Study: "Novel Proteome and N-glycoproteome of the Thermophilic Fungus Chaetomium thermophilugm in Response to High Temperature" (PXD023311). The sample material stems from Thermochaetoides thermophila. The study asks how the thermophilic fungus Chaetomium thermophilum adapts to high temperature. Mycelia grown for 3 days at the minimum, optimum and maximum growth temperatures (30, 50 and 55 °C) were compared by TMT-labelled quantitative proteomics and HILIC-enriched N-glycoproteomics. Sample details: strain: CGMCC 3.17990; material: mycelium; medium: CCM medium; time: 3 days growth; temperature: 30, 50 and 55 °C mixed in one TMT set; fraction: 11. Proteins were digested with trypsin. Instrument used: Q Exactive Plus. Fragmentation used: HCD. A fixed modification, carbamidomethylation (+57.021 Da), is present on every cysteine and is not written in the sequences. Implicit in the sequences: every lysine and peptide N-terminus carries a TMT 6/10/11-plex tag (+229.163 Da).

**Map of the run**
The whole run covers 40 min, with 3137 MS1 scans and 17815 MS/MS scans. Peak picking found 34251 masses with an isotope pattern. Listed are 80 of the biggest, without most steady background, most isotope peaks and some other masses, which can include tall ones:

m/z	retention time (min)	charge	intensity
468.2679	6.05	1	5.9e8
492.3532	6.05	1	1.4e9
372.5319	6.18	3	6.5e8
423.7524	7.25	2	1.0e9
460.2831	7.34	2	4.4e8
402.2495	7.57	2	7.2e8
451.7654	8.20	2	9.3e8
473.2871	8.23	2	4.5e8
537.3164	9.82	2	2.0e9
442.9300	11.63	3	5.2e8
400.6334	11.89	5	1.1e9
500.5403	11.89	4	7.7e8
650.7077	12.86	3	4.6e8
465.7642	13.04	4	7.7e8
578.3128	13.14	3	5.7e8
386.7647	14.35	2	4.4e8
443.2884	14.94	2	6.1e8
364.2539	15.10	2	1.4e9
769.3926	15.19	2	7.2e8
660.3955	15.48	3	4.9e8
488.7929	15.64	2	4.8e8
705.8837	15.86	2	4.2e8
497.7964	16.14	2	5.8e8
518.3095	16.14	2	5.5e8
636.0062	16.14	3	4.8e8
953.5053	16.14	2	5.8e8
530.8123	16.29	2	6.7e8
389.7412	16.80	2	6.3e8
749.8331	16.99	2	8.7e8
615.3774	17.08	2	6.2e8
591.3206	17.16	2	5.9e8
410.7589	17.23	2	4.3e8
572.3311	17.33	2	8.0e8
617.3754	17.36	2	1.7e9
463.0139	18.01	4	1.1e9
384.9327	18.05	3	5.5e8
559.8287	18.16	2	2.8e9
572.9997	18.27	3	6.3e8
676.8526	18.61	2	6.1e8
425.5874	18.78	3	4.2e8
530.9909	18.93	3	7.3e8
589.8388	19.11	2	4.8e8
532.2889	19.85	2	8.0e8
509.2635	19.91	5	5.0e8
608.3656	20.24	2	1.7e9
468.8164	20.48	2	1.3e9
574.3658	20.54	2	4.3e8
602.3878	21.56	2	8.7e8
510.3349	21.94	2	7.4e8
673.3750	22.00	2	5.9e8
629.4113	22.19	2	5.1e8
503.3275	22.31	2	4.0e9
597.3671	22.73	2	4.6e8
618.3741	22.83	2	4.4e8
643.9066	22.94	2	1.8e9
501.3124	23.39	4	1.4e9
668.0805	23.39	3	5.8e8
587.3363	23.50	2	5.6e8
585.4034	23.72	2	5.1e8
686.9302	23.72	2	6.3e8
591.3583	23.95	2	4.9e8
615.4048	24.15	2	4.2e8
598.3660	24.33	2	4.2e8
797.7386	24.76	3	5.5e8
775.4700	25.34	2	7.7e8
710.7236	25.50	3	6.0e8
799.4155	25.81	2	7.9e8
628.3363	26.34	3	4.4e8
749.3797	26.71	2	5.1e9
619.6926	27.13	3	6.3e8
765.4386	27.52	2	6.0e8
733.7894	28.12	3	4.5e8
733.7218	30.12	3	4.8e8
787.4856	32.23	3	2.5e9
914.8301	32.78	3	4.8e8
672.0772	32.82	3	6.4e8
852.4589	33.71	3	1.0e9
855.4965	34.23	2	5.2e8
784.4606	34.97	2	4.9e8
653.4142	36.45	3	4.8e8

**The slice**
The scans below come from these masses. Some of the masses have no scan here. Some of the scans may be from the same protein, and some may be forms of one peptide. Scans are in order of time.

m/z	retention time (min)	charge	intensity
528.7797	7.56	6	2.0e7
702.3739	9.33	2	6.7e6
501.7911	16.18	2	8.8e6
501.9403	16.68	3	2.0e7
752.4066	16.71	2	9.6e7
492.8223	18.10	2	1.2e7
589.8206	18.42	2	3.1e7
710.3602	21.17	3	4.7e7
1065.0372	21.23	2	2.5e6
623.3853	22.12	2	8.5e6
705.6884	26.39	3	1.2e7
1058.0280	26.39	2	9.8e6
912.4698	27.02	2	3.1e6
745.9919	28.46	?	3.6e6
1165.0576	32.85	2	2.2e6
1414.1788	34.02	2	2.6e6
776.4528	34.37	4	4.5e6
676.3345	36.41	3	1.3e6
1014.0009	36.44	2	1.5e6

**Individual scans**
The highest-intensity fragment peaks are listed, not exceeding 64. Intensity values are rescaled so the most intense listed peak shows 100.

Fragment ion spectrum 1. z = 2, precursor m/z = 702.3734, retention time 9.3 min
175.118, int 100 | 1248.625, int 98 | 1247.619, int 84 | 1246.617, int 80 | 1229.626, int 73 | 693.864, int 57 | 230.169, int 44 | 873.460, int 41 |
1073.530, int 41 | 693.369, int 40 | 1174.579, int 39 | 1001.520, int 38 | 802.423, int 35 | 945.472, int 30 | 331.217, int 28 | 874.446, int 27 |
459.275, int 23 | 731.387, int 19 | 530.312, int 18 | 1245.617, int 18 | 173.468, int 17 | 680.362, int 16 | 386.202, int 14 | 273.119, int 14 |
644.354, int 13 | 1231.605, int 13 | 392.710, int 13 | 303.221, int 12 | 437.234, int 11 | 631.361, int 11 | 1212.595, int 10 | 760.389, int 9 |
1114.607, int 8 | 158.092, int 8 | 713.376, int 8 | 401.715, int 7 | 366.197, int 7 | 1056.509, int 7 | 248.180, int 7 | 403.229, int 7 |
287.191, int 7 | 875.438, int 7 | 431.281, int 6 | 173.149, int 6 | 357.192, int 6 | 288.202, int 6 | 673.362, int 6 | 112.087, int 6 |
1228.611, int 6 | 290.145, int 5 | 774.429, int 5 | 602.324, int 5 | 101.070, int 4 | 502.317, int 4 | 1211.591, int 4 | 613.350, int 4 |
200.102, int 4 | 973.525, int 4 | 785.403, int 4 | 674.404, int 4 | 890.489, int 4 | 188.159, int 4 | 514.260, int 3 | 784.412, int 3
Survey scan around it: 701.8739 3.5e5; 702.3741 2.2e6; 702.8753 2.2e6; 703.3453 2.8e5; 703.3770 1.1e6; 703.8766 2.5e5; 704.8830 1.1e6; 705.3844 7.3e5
Fragment matches: Imm-Q at 101.070; Imm-R-NH3 at 112.087; y1-NH3 at 158.092; y1 at 175.118; int QA at 200.102; cleaved tag at 230.169; y2-NH3 at 273.119; y2 at 290.145; a1 at 303.221; b1 at 331.217; y3-NH3 at 386.202; y3 at 403.229; a2 at 431.281; b2 at 459.275; a3 at 502.317; y4-NH3 at 514.260; b3 at 530.312; y5 at 602.324; b4 at 644.354; y6 at 673.362; precursor-H2O 2+ at 693.369; precursor-NH3 2+ at 693.864; b5-H2O at 713.376; b5 at 731.387; y7 at 760.389; a6 at 774.429; b6-H2O at 784.412; b6-NH3 at 785.403; b6 at 802.423; b7 at 873.460; y9 at 945.472; a8 at 973.525; b8 at 1001.520; y10-NH3 at 1056.509; y10 at 1073.530; b9 at 1114.607; b10-NH3 at 1212.595; b10 at 1229.626
Putative IDs:
1. TQANSAAQLDR (confidence 99%)

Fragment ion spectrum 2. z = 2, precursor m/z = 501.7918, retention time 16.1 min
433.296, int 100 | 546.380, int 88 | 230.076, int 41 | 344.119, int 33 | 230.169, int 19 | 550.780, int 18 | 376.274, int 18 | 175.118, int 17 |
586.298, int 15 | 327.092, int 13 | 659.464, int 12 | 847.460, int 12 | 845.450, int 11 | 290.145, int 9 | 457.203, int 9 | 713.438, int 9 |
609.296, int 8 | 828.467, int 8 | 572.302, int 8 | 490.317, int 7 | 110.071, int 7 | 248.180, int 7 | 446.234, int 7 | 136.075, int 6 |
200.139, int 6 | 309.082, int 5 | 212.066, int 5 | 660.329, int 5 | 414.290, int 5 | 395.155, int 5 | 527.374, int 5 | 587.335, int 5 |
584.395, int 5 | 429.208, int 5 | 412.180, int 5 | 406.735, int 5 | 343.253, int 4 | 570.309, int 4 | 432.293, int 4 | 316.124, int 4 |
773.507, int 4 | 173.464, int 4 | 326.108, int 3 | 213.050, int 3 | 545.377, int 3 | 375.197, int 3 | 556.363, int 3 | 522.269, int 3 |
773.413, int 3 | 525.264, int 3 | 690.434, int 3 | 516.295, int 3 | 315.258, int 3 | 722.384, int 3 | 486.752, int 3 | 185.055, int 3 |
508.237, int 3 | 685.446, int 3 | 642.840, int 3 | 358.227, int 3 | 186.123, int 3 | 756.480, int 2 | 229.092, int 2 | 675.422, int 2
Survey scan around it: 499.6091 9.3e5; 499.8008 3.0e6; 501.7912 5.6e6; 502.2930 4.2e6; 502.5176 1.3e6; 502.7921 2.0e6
Fragment matches: y1 at 175.118; cleaved tag at 230.169; y2 at 290.145; a1 at 315.258; b1 at 343.253; b2 at 414.290; b3 at 527.374; b4 at 584.395; y6 at 660.329; a5 at 685.446; b5 at 713.438; b6 at 828.467
Putative IDs:
1. LALGEDR (confidence 90%)

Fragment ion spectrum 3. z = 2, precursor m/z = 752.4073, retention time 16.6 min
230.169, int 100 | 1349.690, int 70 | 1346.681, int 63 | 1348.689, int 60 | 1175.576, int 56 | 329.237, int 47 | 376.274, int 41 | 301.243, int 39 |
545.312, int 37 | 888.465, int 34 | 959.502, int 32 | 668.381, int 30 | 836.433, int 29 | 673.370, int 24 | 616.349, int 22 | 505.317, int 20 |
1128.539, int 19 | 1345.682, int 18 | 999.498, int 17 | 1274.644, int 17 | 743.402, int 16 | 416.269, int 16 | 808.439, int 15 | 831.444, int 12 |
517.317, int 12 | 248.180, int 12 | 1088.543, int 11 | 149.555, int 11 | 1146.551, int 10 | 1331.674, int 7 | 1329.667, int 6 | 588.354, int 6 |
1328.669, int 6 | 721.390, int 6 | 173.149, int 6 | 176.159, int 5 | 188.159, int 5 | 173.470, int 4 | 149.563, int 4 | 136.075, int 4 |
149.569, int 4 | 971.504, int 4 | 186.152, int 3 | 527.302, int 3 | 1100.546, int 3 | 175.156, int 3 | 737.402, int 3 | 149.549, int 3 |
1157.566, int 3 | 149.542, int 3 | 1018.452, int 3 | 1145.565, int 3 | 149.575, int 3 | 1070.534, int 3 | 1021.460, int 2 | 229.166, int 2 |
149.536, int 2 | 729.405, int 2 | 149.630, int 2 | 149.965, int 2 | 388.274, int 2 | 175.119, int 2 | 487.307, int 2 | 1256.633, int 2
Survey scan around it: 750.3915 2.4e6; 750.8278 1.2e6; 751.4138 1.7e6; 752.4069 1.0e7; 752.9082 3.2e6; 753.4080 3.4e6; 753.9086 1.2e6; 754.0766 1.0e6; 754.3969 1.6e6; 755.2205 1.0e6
Fragment matches: Imm-Y at 136.075; cleaved tag at 230.169; a1 at 301.243; b1 at 329.237; y1 at 376.274; a2 at 388.274; b2 at 416.269; y2-H2O at 487.307; y2 at 505.317; a3 at 517.317; b3-H2O at 527.302; b3 at 545.312; a4 at 588.354; b4 at 616.349; y3 at 668.381; b5 at 673.370; precursor-H2O 2+ at 743.402; a6 at 808.439; y4 at 831.444; b6 at 836.433; y5 at 888.465; y6 at 959.502; a7 at 971.504; b7 at 999.498; y7-H2O at 1070.534; y7 at 1088.543; a8 at 1100.546; b8 at 1128.539; y8-H2O at 1157.566; y8 at 1175.576
Putative IDs:
1. VSEAGYYEK (confidence 99%)

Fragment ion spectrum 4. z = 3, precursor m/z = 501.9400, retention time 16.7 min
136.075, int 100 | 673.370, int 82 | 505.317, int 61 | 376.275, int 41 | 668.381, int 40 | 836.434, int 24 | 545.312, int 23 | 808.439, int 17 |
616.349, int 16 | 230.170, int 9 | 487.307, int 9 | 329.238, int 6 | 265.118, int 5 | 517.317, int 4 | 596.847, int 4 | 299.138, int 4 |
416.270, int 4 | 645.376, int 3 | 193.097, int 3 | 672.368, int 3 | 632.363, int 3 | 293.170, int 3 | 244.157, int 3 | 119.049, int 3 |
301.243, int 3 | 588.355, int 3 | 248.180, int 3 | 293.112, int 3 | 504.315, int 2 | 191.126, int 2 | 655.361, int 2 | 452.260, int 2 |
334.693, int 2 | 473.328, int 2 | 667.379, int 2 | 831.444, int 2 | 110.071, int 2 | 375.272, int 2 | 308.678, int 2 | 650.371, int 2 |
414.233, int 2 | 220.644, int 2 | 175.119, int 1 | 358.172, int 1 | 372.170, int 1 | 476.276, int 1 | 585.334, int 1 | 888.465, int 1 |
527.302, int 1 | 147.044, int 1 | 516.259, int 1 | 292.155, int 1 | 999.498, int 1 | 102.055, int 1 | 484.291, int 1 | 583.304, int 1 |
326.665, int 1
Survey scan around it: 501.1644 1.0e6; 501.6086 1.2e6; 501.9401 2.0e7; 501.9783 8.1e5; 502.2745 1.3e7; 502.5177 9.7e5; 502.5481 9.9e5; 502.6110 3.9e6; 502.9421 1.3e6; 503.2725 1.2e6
The same neutral mass as scan 3, in a different charge state and at about the same time. Shared peaks include scan 3's b5, b6, b7, y1, y2, y3, y4 and y5.
Fragment matches: Imm-E at 102.055; Imm-Y at 136.075; cleaved tag at 230.170; y2-H2O 2+ at 244.157; int YE-CO at 265.118; int YE at 293.112; a1 at 301.243; b1 at 329.238; y3 2+ at 334.693; y1 at 376.275; b2 at 416.270; y2-H2O at 487.307; y2 at 505.317; a3 at 517.317; b3-H2O at 527.302; b3 at 545.312; a4 at 588.355; b4 at 616.349; a5 at 645.376; y3-H2O at 650.371; b5-H2O at 655.361; y3 at 668.381; b5 at 673.370; a6 at 808.439; y4 at 831.444; b6 at 836.434; y5 at 888.465; b7 at 999.498
Putative IDs:
1. VSEAGYYEK (confidence 99%)

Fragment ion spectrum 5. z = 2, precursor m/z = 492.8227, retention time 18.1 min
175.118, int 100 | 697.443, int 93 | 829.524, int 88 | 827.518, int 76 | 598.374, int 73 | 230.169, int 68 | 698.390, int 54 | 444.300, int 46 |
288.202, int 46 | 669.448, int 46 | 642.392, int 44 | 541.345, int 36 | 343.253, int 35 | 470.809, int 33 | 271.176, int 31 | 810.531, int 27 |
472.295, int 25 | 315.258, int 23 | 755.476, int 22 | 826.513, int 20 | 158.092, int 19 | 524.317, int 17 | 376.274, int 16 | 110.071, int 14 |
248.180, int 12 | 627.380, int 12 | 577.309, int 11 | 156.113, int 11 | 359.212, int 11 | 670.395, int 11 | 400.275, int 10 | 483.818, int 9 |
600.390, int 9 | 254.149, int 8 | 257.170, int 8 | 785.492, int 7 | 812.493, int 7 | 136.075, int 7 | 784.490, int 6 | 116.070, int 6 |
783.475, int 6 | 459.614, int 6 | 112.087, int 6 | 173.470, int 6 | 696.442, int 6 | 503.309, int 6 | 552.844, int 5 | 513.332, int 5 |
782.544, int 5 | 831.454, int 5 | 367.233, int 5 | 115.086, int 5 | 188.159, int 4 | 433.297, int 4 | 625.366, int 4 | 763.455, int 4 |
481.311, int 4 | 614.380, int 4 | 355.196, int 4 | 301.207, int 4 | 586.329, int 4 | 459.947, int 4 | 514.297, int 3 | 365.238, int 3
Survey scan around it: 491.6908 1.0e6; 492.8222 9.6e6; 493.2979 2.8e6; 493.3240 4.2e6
Fragment matches: Imm-R-NH3 at 112.087; y1-NH3 at 158.092; y1 at 175.118; cleaved tag at 230.169; int PGV at 254.149; y5 2+ at 271.176; y2 at 288.202; a1 at 315.258; b1 at 343.253; int TPGV at 355.196; int PGVL at 367.233; b2 at 444.300; precursor-H2O 2+ at 483.818; y5-NH3 at 524.317; b4 at 598.374; y6-NH3 at 625.366; y6 at 642.392; a5 at 669.448; b5 at 697.443; b6 at 810.531
Putative IDs:
1. ITPGVLR (confidence 98%)

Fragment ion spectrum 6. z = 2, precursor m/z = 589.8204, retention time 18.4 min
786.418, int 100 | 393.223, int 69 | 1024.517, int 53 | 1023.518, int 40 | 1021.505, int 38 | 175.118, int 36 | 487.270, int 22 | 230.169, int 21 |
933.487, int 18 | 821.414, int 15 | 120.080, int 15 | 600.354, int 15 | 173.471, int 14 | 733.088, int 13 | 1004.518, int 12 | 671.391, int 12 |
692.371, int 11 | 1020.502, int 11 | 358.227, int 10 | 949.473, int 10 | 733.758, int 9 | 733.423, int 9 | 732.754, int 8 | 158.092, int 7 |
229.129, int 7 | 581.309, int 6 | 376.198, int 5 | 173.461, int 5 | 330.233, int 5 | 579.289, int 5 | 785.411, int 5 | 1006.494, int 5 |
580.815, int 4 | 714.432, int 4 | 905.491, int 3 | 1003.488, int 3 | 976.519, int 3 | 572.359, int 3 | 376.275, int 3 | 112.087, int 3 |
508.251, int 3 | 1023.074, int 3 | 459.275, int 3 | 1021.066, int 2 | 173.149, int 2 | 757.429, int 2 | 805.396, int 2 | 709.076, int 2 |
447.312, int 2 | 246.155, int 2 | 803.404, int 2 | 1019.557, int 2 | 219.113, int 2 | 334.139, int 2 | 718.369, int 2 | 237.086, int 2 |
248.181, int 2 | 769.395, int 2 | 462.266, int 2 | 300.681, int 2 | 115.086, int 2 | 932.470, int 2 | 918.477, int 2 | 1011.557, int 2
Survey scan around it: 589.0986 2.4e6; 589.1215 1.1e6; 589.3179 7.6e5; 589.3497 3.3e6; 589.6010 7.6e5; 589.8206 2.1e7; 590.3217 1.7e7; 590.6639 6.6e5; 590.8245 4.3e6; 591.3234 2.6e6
Fragment matches: Imm-R-NH3 at 112.087; Imm-F at 120.080; y1-NH3 at 158.092; y1 at 175.118; int FA at 219.113; y2-NH3 at 229.129; cleaved tag at 230.169; y2 at 246.155; a1 at 330.233; int ADF at 334.139; b1 at 358.227; y3-NH3 at 376.198; y3 at 393.223; a2 at 459.275; b2 at 487.270; y4 at 508.251; a3 at 572.359; y5 at 579.289; precursor-H2O 2+ at 580.815; precursor-NH3 2+ at 581.309; b3 at 600.354; b4 at 671.391; y6 at 692.371; b5-NH3 at 769.395; b5 at 786.418; y7-H2O at 803.404; y7 at 821.414; a6 at 905.491; b6 at 933.487; b7 at 1004.518
Putative IDs:
1. QEIADFAR (confidence 99%)

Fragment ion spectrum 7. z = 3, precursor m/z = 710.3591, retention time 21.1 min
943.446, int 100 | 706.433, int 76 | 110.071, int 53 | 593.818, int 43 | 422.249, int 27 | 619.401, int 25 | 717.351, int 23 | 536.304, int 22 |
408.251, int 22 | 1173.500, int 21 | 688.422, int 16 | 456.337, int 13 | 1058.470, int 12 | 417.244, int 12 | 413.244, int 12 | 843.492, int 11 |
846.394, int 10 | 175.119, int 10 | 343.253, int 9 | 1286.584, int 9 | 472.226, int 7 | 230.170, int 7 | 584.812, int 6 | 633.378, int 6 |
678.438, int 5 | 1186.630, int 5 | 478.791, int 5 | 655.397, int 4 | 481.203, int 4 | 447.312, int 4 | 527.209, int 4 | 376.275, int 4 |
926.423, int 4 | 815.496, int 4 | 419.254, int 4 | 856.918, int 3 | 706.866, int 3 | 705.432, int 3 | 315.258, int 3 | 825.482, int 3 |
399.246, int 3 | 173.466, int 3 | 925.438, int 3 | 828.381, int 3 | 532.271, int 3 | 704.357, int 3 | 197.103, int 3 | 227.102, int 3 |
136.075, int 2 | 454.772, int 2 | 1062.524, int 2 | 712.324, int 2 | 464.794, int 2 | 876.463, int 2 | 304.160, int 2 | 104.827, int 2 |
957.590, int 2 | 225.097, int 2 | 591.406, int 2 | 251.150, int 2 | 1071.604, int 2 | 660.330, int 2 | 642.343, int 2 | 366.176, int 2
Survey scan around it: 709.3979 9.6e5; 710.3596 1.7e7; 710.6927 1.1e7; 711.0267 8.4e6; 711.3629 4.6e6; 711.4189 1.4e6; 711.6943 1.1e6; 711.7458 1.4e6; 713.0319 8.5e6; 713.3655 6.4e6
Fragment matches: Imm-H at 110.071; Imm-Y at 136.075; y1 at 175.119; int SH-CO at 197.103; int SH at 225.097; int PE at 227.102; cleaved tag at 230.170; int HL at 251.150; y2 at 304.160; a1 at 315.258; b1 at 343.253; int HLD at 366.176; b5-H2O 2+ at 413.244; y3 at 417.244; b5 2+ at 422.249; b2 at 456.337; y8 2+ at 472.226; b6 2+ at 478.791; int HLDD at 481.203; int PEGQD at 527.209; y4 at 532.271; b7 2+ at 536.304; b8-H2O 2+ at 584.812; a3 at 591.406; b8 2+ at 593.818; b3 at 619.401; b9 2+ at 642.343; y5 at 660.330; a4 at 678.438; b4-H2O at 688.422; precursor-H2O 3+ at 704.357; b4 at 706.433; b10 2+ at 706.866; y12 2+ at 712.324; y6 at 717.351; a5 at 815.496; b5-H2O at 825.482; y7-H2O at 828.381; b5 at 843.492; y7 at 846.394; b13 2+ at 856.918; y8-H2O at 925.438; y8-NH3 at 926.423; y8 at 943.446; y9 at 1058.470; b7 at 1071.604; y10 at 1173.500; b8 at 1186.630; y11 at 1286.584
Putative IDs:
1. ILYSHLDDPEGQDIER (confidence 99%)
Probably co-isolated: LPTNLSAAAGENEGEAK/3 at m/z 710.72, with y1 at 376.275; y2 at 447.312; y4 at 633.378; b4 at 655.397; y6 at 876.463; y8 at 1062.524

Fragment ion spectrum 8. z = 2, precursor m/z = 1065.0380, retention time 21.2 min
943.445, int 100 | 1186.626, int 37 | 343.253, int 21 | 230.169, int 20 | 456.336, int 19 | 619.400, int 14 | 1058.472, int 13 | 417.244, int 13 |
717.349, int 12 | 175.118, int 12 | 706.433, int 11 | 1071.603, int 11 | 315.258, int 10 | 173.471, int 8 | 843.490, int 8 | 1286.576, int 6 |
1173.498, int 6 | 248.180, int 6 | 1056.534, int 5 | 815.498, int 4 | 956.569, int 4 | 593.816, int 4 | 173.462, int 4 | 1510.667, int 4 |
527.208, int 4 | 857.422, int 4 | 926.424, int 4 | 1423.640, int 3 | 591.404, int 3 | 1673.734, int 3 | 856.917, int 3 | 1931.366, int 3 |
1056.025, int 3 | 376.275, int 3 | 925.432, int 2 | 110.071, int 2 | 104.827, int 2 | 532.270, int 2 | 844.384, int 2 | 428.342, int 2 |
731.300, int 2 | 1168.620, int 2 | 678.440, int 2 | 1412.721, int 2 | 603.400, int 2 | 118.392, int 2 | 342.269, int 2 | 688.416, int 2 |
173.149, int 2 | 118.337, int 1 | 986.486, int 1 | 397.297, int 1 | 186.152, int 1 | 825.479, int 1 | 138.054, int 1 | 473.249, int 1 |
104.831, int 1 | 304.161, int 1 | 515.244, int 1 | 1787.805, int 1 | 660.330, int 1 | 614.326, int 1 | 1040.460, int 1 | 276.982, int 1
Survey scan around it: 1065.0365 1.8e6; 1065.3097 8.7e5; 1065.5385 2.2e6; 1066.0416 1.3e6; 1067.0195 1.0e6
The same neutral mass as scan 7, at another charge and at about the same time. Recurring here: that scan's y3, y4, y5, y6, y8, y9, y10 and y11.
Fragment matches: Imm-H at 110.071; y1 at 175.118; cleaved tag at 230.169; y2 at 304.161; a1 at 315.258; b1 at 343.253; y3 at 417.244; a2 at 428.342; b2 at 456.336; y4-NH3 at 515.244; int PEGQD at 527.208; y4 at 532.270; a3 at 591.404; b8 2+ at 593.816; b3 at 619.400; y5 at 660.330; a4 at 678.440; b4-H2O at 688.416; b4 at 706.433; y6 at 717.349; a5 at 815.498; b5-H2O at 825.479; b5 at 843.490; b13 2+ at 856.917; b13 2+ isotope at 857.422; y8-H2O at 925.432; y8-NH3 at 926.424; y8 at 943.445; b6 at 956.569; y9-H2O at 1040.460; precursor-H2O 2+ at 1056.025; precursor-H2O 2+ isotope at 1056.534; y9 at 1058.472; b7 at 1071.603; b8-H2O at 1168.620; y10 at 1173.498; b8 at 1186.626; y11 at 1286.576; b10 at 1412.721; y12 at 1423.640; y13 at 1510.667; y14 at 1673.734
Putative IDs:
1. ILYSHLDDPEGQDIER (confidence 99%)

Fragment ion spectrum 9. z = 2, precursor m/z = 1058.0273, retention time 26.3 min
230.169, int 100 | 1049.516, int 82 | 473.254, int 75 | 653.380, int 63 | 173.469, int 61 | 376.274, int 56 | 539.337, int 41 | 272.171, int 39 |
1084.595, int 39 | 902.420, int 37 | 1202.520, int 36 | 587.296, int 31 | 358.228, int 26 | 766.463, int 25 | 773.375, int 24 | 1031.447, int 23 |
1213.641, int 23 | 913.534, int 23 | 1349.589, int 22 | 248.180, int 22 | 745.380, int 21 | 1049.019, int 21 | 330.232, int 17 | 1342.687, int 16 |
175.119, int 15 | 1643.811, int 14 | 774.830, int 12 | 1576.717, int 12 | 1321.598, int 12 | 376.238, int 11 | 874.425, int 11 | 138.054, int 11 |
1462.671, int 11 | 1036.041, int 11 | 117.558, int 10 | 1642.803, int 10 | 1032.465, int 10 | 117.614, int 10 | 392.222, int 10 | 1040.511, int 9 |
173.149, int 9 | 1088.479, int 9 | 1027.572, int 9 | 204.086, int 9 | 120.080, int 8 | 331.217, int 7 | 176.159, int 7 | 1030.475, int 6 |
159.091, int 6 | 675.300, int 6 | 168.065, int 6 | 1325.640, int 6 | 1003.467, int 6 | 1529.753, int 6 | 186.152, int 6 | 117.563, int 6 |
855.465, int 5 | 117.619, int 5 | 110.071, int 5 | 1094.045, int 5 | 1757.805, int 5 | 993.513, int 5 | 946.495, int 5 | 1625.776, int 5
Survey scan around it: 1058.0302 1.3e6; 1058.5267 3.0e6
Fragment matches: Imm-F at 120.080; Imm-W at 159.091; cleaved tag at 230.169; a1 at 330.232; b1 at 358.228; y1 at 376.274; b2 at 473.254; y2 at 539.337; b3 at 587.296; y3 at 653.380; a4 at 745.380; y4 at 766.463; b4 at 773.375; a5 at 874.425; b5 at 902.420; y5 at 913.534; y6 at 1027.572; precursor-H2O 2+ at 1049.019; precursor-NH3 2+ at 1049.516; y7 at 1084.595; b7 at 1088.479; b8 at 1202.520; y8 at 1213.641; a9 at 1321.598; y9-NH3 at 1325.640; y9 at 1342.687; b9 at 1349.589; b10 at 1462.671; b11 at 1576.717; y11-NH3 at 1625.776; y11 at 1642.803; y11 isotope at 1643.811
Putative IDs:
1. QN(+0.98)NWEEGNFINYK (confidence 99%)

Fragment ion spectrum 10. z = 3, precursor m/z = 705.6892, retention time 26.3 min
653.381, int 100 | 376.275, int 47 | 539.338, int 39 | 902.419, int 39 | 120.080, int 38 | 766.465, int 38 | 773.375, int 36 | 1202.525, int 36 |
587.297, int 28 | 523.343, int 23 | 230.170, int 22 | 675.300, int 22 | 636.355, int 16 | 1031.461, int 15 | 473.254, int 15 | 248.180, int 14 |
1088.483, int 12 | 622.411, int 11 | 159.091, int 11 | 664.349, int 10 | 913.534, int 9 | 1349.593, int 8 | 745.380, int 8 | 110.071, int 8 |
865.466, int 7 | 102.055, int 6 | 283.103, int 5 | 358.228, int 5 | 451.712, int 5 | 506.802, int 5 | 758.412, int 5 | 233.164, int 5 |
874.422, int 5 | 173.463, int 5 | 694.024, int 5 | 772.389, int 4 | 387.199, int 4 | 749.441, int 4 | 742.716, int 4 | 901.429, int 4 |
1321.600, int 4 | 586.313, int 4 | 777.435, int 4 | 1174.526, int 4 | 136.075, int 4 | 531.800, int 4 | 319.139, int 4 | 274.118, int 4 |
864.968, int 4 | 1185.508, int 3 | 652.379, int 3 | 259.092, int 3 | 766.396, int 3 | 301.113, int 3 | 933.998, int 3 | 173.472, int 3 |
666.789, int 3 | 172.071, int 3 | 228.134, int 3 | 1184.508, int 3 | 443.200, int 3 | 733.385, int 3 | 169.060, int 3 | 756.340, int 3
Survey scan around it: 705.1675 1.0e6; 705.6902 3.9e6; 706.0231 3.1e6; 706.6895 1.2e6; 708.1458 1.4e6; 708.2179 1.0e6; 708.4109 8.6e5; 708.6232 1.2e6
Same neutral mass as scan 9, at another charge and at about the same time. Shared peaks include scan 9's b7, b8, b9, y1, y2, y3, y4 and y5.
Fragment matches: Imm-E at 102.055; Imm-F at 120.080; Imm-Y at 136.075; Imm-W at 159.091; int GN at 172.071; int IN at 228.134; cleaved tag at 230.170; int EE at 259.092; int EGN-H2O at 283.103; int EGN at 301.113; int GNF at 319.139; b1 at 358.228; y1 at 376.275; b2 at 473.254; y2 at 539.338; b3 at 587.297; y3-NH3 at 636.355; y3 at 653.381; a4 at 745.380; y4-NH3 at 749.441; y4 at 766.465; b4 at 773.375; a5 at 874.422; b5 at 902.419; y5 at 913.534; b6 at 1031.461; b7 at 1088.483; a8 at 1174.526; b8-H2O at 1184.508; b8-NH3 at 1185.508; b8 at 1202.525; a9 at 1321.600; b9 at 1349.593
Putative IDs:
1. QN(+0.98)NWEEGNFINYK (confidence 98%)

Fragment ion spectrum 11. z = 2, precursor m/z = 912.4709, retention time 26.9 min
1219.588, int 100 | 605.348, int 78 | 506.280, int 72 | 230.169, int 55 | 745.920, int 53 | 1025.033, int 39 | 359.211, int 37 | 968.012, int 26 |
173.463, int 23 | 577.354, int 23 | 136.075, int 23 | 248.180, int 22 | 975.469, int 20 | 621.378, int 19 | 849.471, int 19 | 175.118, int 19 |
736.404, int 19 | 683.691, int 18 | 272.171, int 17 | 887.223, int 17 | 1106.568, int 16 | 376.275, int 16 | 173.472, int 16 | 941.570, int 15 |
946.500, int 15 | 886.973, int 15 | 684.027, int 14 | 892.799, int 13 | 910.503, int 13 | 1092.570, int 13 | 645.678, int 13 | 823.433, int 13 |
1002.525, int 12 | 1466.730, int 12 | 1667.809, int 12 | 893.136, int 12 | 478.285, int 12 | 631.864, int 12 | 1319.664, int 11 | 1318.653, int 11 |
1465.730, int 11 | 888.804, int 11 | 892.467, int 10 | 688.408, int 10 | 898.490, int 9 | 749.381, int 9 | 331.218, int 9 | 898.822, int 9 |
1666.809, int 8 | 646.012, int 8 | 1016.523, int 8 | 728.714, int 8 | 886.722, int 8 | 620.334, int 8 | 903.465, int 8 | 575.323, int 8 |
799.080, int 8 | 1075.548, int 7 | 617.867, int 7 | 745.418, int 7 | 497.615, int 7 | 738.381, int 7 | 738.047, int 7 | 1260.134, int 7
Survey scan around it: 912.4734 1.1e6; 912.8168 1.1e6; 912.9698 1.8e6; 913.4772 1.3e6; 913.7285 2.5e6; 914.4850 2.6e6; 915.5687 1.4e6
Fragment matches: y1 at 175.118; cleaved tag at 230.169; a1 at 331.218; b1 at 359.211; a2 at 478.285; b2 at 506.280; a3 at 577.354; b3 at 605.348; y6 at 620.334; y7 at 749.381; b5 at 849.471; precursor-H2O 2+ at 903.465; y9 at 975.469; y11 at 1219.588; y12 at 1318.653; y12 isotope at 1319.664; y13 at 1465.730; y13 isotope at 1466.730
Putative IDs:
1. EFVPFPEEVSSTAR (confidence 99%)

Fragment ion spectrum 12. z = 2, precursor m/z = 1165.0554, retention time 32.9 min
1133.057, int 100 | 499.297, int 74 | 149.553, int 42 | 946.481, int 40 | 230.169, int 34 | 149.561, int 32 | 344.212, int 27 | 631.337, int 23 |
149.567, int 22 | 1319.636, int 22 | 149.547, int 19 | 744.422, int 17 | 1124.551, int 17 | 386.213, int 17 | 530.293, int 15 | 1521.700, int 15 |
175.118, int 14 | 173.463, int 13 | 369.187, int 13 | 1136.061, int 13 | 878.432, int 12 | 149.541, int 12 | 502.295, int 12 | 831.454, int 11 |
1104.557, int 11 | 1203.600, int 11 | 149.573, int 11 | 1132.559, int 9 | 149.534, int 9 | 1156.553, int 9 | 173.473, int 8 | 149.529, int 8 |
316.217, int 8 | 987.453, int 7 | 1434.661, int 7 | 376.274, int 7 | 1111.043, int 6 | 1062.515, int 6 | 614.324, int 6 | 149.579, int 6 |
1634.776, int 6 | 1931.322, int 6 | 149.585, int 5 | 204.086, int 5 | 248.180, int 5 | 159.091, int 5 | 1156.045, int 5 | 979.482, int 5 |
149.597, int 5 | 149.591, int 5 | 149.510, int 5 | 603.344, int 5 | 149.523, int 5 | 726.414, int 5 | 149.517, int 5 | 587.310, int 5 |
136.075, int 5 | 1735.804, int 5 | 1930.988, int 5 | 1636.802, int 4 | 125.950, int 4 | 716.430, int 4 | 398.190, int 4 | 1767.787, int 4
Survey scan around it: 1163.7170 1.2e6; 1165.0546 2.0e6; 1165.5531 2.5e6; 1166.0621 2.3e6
Fragment matches: Imm-Y at 136.075; Imm-W at 159.091; y1 at 175.118; cleaved tag at 230.169; a1 at 316.217; b1 at 344.212; y3-NH3 at 369.187; y3 at 386.213; y4 at 499.297; a2 at 502.295; b2 at 530.293; a3 at 603.344; y5 at 614.324; b3 at 631.337; a4 at 716.430; b4-H2O at 726.414; b4 at 744.422; b5 at 831.454; y7 at 878.432; b6 at 946.481; y8 at 979.482; y9-CH4SO at 1062.515; b7 at 1132.559; precursor-CH4SO 2+ at 1133.057; precursor-H2O 2+ at 1156.045; precursor-NH3 2+ at 1156.553; b8 at 1203.600; y11-CH4SO at 1319.636; b10-NH3 at 1434.661; y13-CH4SO at 1521.700; y14-CH4SO at 1634.776
Putative IDs:
1. NWTLSDWAM(+15.99)TYTDLPNR (confidence 99%)

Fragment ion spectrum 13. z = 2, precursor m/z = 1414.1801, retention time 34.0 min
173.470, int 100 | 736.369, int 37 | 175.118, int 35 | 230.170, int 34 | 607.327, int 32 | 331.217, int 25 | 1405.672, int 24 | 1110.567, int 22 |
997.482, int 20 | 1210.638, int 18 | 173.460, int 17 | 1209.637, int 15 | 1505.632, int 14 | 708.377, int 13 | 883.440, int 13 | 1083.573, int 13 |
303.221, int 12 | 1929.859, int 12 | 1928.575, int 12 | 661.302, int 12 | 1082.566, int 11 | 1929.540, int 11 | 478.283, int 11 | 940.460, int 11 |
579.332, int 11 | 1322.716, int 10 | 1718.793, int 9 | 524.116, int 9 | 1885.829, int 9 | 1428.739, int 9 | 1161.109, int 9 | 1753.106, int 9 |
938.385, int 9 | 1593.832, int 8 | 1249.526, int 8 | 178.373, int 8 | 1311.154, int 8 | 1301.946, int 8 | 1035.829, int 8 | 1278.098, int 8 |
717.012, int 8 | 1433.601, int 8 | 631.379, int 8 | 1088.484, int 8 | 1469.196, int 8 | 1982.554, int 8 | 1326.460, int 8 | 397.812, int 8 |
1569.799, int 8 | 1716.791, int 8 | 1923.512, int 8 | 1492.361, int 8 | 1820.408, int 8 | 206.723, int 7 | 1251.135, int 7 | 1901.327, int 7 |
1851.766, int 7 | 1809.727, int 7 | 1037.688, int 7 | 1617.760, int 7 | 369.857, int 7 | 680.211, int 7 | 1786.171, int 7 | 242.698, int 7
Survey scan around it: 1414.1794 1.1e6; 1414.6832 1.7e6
Fragment matches: y1 at 175.118; cleaved tag at 230.170; a1 at 303.221; b1 at 331.217; b2 at 478.283; a3 at 579.332; b3 at 607.327; y5 at 661.302; a4 at 708.377; b4 at 736.369; b5 at 883.440; b6 at 940.460; b7 at 997.482; a8 at 1082.566; a8 isotope at 1083.573; y9 at 1088.484; b8 at 1110.567; b9 at 1209.637; b9 isotope at 1210.638; b10 at 1322.716; y12 at 1433.601; y15 at 1716.791
Putative IDs:
1. TFEEFGGIVLANACGPCIGQWDR picked at isotope +1 (confidence 99%)

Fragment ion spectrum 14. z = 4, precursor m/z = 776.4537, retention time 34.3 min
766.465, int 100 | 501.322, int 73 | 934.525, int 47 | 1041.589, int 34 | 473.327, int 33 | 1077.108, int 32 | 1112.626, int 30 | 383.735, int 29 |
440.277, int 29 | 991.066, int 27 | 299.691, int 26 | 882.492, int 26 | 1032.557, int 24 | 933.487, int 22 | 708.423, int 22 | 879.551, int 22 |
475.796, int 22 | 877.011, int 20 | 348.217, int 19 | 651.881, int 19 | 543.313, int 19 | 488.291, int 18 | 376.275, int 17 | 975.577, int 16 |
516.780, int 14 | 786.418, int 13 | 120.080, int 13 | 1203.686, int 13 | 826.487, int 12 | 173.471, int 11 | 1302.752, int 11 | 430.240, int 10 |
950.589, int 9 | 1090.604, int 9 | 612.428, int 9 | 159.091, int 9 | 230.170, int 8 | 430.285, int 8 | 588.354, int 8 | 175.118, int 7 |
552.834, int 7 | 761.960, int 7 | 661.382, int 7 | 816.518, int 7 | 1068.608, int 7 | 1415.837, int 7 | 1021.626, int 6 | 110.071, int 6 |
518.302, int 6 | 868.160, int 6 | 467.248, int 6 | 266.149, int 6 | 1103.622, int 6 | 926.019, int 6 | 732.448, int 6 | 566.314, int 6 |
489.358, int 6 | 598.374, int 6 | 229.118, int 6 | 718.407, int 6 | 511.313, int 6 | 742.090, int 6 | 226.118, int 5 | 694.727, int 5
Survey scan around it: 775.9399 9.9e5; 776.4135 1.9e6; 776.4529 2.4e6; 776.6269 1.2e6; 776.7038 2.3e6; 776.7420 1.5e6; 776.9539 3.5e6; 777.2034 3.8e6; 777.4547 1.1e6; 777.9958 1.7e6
Fragment matches: Imm-H at 110.071; y1 at 175.118; int LD at 229.118; cleaved tag at 230.170; int APP at 266.149; y4 at 430.240; b2 at 430.285; a3 at 473.327; y7 2+ at 488.291; b3 at 501.322; y12 3+ at 518.302; b4 at 598.374; y10 2+ at 651.881; y17 3+ at 694.727; y11 2+ at 708.423; y18 3+ at 718.407; y19 3+ at 742.090; b6 at 766.465; y13 2+ at 826.487; y23 3+ at 868.160; y14 2+ at 877.011; b7 at 879.551; y15 2+ at 934.525; b8 at 950.589; y7 at 975.577; y16 2+ at 991.066; b9 at 1021.626; y17 2+ at 1041.589; y18 2+ at 1077.108; y8 at 1090.604; y19-H2O 2+ at 1103.622; y19 2+ at 1112.626; y9 at 1203.686; y10 at 1302.752; y11 at 1415.837
Putative IDs:
1. SLAPPAIAATLDTVHLVLDTSKPSAR (confidence 99%)

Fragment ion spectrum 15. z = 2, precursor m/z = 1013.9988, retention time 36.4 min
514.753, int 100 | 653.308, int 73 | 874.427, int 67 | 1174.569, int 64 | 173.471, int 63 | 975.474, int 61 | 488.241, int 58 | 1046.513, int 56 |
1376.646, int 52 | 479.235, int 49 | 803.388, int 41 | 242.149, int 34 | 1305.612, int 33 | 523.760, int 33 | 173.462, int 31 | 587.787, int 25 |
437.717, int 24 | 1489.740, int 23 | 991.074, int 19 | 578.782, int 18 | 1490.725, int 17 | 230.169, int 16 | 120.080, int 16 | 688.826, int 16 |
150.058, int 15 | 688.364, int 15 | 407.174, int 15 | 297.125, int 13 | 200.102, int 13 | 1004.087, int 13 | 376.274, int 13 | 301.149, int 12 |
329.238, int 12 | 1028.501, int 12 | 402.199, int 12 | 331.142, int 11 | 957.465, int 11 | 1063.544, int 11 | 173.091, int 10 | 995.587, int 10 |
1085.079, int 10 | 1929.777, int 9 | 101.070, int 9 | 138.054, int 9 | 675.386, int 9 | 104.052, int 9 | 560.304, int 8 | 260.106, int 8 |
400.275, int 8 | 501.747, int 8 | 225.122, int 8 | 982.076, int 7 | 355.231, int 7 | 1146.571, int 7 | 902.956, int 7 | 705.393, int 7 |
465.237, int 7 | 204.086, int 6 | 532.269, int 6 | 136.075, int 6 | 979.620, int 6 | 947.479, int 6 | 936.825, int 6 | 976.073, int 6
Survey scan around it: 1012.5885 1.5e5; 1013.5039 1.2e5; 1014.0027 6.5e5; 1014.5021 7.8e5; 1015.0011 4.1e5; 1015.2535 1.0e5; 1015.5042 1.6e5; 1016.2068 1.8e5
Fragment matches: Imm-Q at 101.070; Imm-M at 104.052; Imm-F at 120.080; y1 at 150.058; cleaved tag at 230.169; y2 at 297.125; int TAQ at 301.149; b1 at 329.238; int AQM at 331.142; int ILQ at 355.231; b2 at 400.275; y3-H2O at 407.174; b3 at 560.304; b4 at 688.364; b5 at 803.388; b6 at 874.427; a7 at 947.479; b7-H2O at 957.465; b7 at 975.474; b8-H2O at 1028.501; b8 at 1046.513; a9 at 1146.571; b9 at 1174.569; b10 at 1305.612; b11 at 1376.646; b12 at 1489.740
Putative IDs:
1. VACQDATAQMAILQFM (confidence 99%)

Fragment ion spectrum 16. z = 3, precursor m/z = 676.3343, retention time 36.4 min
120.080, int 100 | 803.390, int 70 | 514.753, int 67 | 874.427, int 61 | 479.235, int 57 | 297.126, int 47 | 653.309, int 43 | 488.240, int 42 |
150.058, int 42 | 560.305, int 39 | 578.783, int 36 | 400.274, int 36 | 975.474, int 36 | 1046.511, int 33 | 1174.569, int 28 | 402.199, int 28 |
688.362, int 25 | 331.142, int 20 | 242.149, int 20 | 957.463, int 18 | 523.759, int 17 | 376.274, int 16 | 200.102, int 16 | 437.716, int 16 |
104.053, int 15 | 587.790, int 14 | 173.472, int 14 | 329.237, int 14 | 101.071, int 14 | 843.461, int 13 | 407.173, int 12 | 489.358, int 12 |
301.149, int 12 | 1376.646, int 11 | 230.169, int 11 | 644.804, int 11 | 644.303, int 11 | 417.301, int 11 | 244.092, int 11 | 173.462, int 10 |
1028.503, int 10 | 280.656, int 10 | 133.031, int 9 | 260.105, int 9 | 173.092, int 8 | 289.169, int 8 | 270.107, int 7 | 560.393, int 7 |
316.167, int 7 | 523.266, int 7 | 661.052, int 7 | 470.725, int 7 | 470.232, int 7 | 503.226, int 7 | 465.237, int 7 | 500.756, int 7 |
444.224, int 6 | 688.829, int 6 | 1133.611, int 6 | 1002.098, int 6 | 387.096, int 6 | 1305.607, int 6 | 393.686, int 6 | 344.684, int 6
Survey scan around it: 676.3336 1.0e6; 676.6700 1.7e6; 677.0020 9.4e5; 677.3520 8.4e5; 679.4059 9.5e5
Same neutral mass as scan 15, in a different charge state and at about the same time. Recurring here: scan 15's b6, b7, b8, b9, b10, b11, y1 and y2.
Fragment matches: Imm-Q at 101.071; Imm-M at 104.053; Imm-F at 120.080; y1 at 150.058; int AT at 173.092; int AQ at 200.102; cleaved tag at 230.169; int LQ at 242.149; int QD at 244.092; int QM at 260.105; y2 at 297.126; int TAQ at 301.149; int MAI at 316.167; b1 at 329.237; int AQM at 331.142; b2 at 400.274; y3-H2O at 407.173; int QMAI at 444.224; b3 at 560.305; b4 at 688.362; b5 at 803.390; b6 at 874.427; b7-H2O at 957.463; b7 at 975.474; b8-H2O at 1028.503; b8 at 1046.511; b9 at 1174.569; b10 at 1305.607; b11 at 1376.646
Putative IDs:
1. VACQDATAQMAILQFM (confidence 99%)

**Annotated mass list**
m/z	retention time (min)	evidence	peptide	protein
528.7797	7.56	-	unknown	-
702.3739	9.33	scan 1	TQANSAAQLDR	Mitochondrial exoribonuclease II-like protein (G0SEU5)
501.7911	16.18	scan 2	LALGEDR	Mitochondrial exoribonuclease II-like protein (G0SEU5)
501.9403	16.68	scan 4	VSEAGYYEK	Phosphoacetylglucosamine mutase (G0SDR9)
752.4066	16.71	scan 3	VSEAGYYEK	Phosphoacetylglucosamine mutase (G0SDR9)
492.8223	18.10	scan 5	ITPGVLR	Mitochondrial exoribonuclease II-like protein (G0SEU5)
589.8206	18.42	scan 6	QEIADFAR	Aconitate hydratase, mitochondrial (G0SB45)
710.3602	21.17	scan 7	ILYSHLDDPEGQDIER	Aconitate hydratase, mitochondrial (G0SB45)
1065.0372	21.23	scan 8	ILYSHLDDPEGQDIER	Aconitate hydratase, mitochondrial (G0SB45)
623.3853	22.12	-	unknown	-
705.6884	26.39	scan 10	QN(+0.98)NWEEGNFINYK	Aconitate hydratase, mitochondrial (G0SB45)
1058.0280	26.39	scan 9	QN(+0.98)NWEEGNFINYK	Aconitate hydratase, mitochondrial (G0SB45)
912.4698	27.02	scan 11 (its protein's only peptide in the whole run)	EFVPFPEEVSSTAR	C3H1-type domain-containing protein (G0SE68) (rests on one peptide)
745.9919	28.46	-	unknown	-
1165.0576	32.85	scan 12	NWTLSDWAM(+15.99)TYTDLPNR	Phosphoacetylglucosamine mutase (G0SDR9)
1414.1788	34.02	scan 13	TFEEFGGIVLANACGPCIGQWDR picked at isotope +1	Aconitate hydratase, mitochondrial (G0SB45)
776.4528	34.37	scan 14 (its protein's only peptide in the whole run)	SLAPPAIAATLDTVHLVLDTSKPSAR	cystathionine gamma-synthase (G0SAY7) (rests on one peptide)
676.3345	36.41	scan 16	VACQDATAQMAILQFM	Aconitate hydratase, mitochondrial (G0SB45)
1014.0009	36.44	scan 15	VACQDATAQMAILQFM	Aconitate hydratase, mitochondrial (G0SB45)

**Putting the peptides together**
- Scans 1, 2 and 5: 3 peptides of Mitochondrial exoribonuclease II-like protein (CTHT_0059740, G0SEU5, Chaetomium thermophilum). These scans cover residues 422-432, 573-579 and 693-699 of its 1126 residues.
- Scans 3, 4 and 12: 2 peptides of Phosphoacetylglucosamine mutase (CTHT_0052760, G0SDR9, Chaetomium thermophilum). These scans cover residues 188-196 and 446-462 of its 618 residues.
- Scans 6, 7, 8, 9, 10, 13, 15 and 16: 5 peptides of Aconitate hydratase, mitochondrial (CTHT_0048840, G0SB45, Chaetomium thermophilum). These scans cover residues 40-52, 75-90, 102-117, 297-304 and 419-441 of its 764 residues.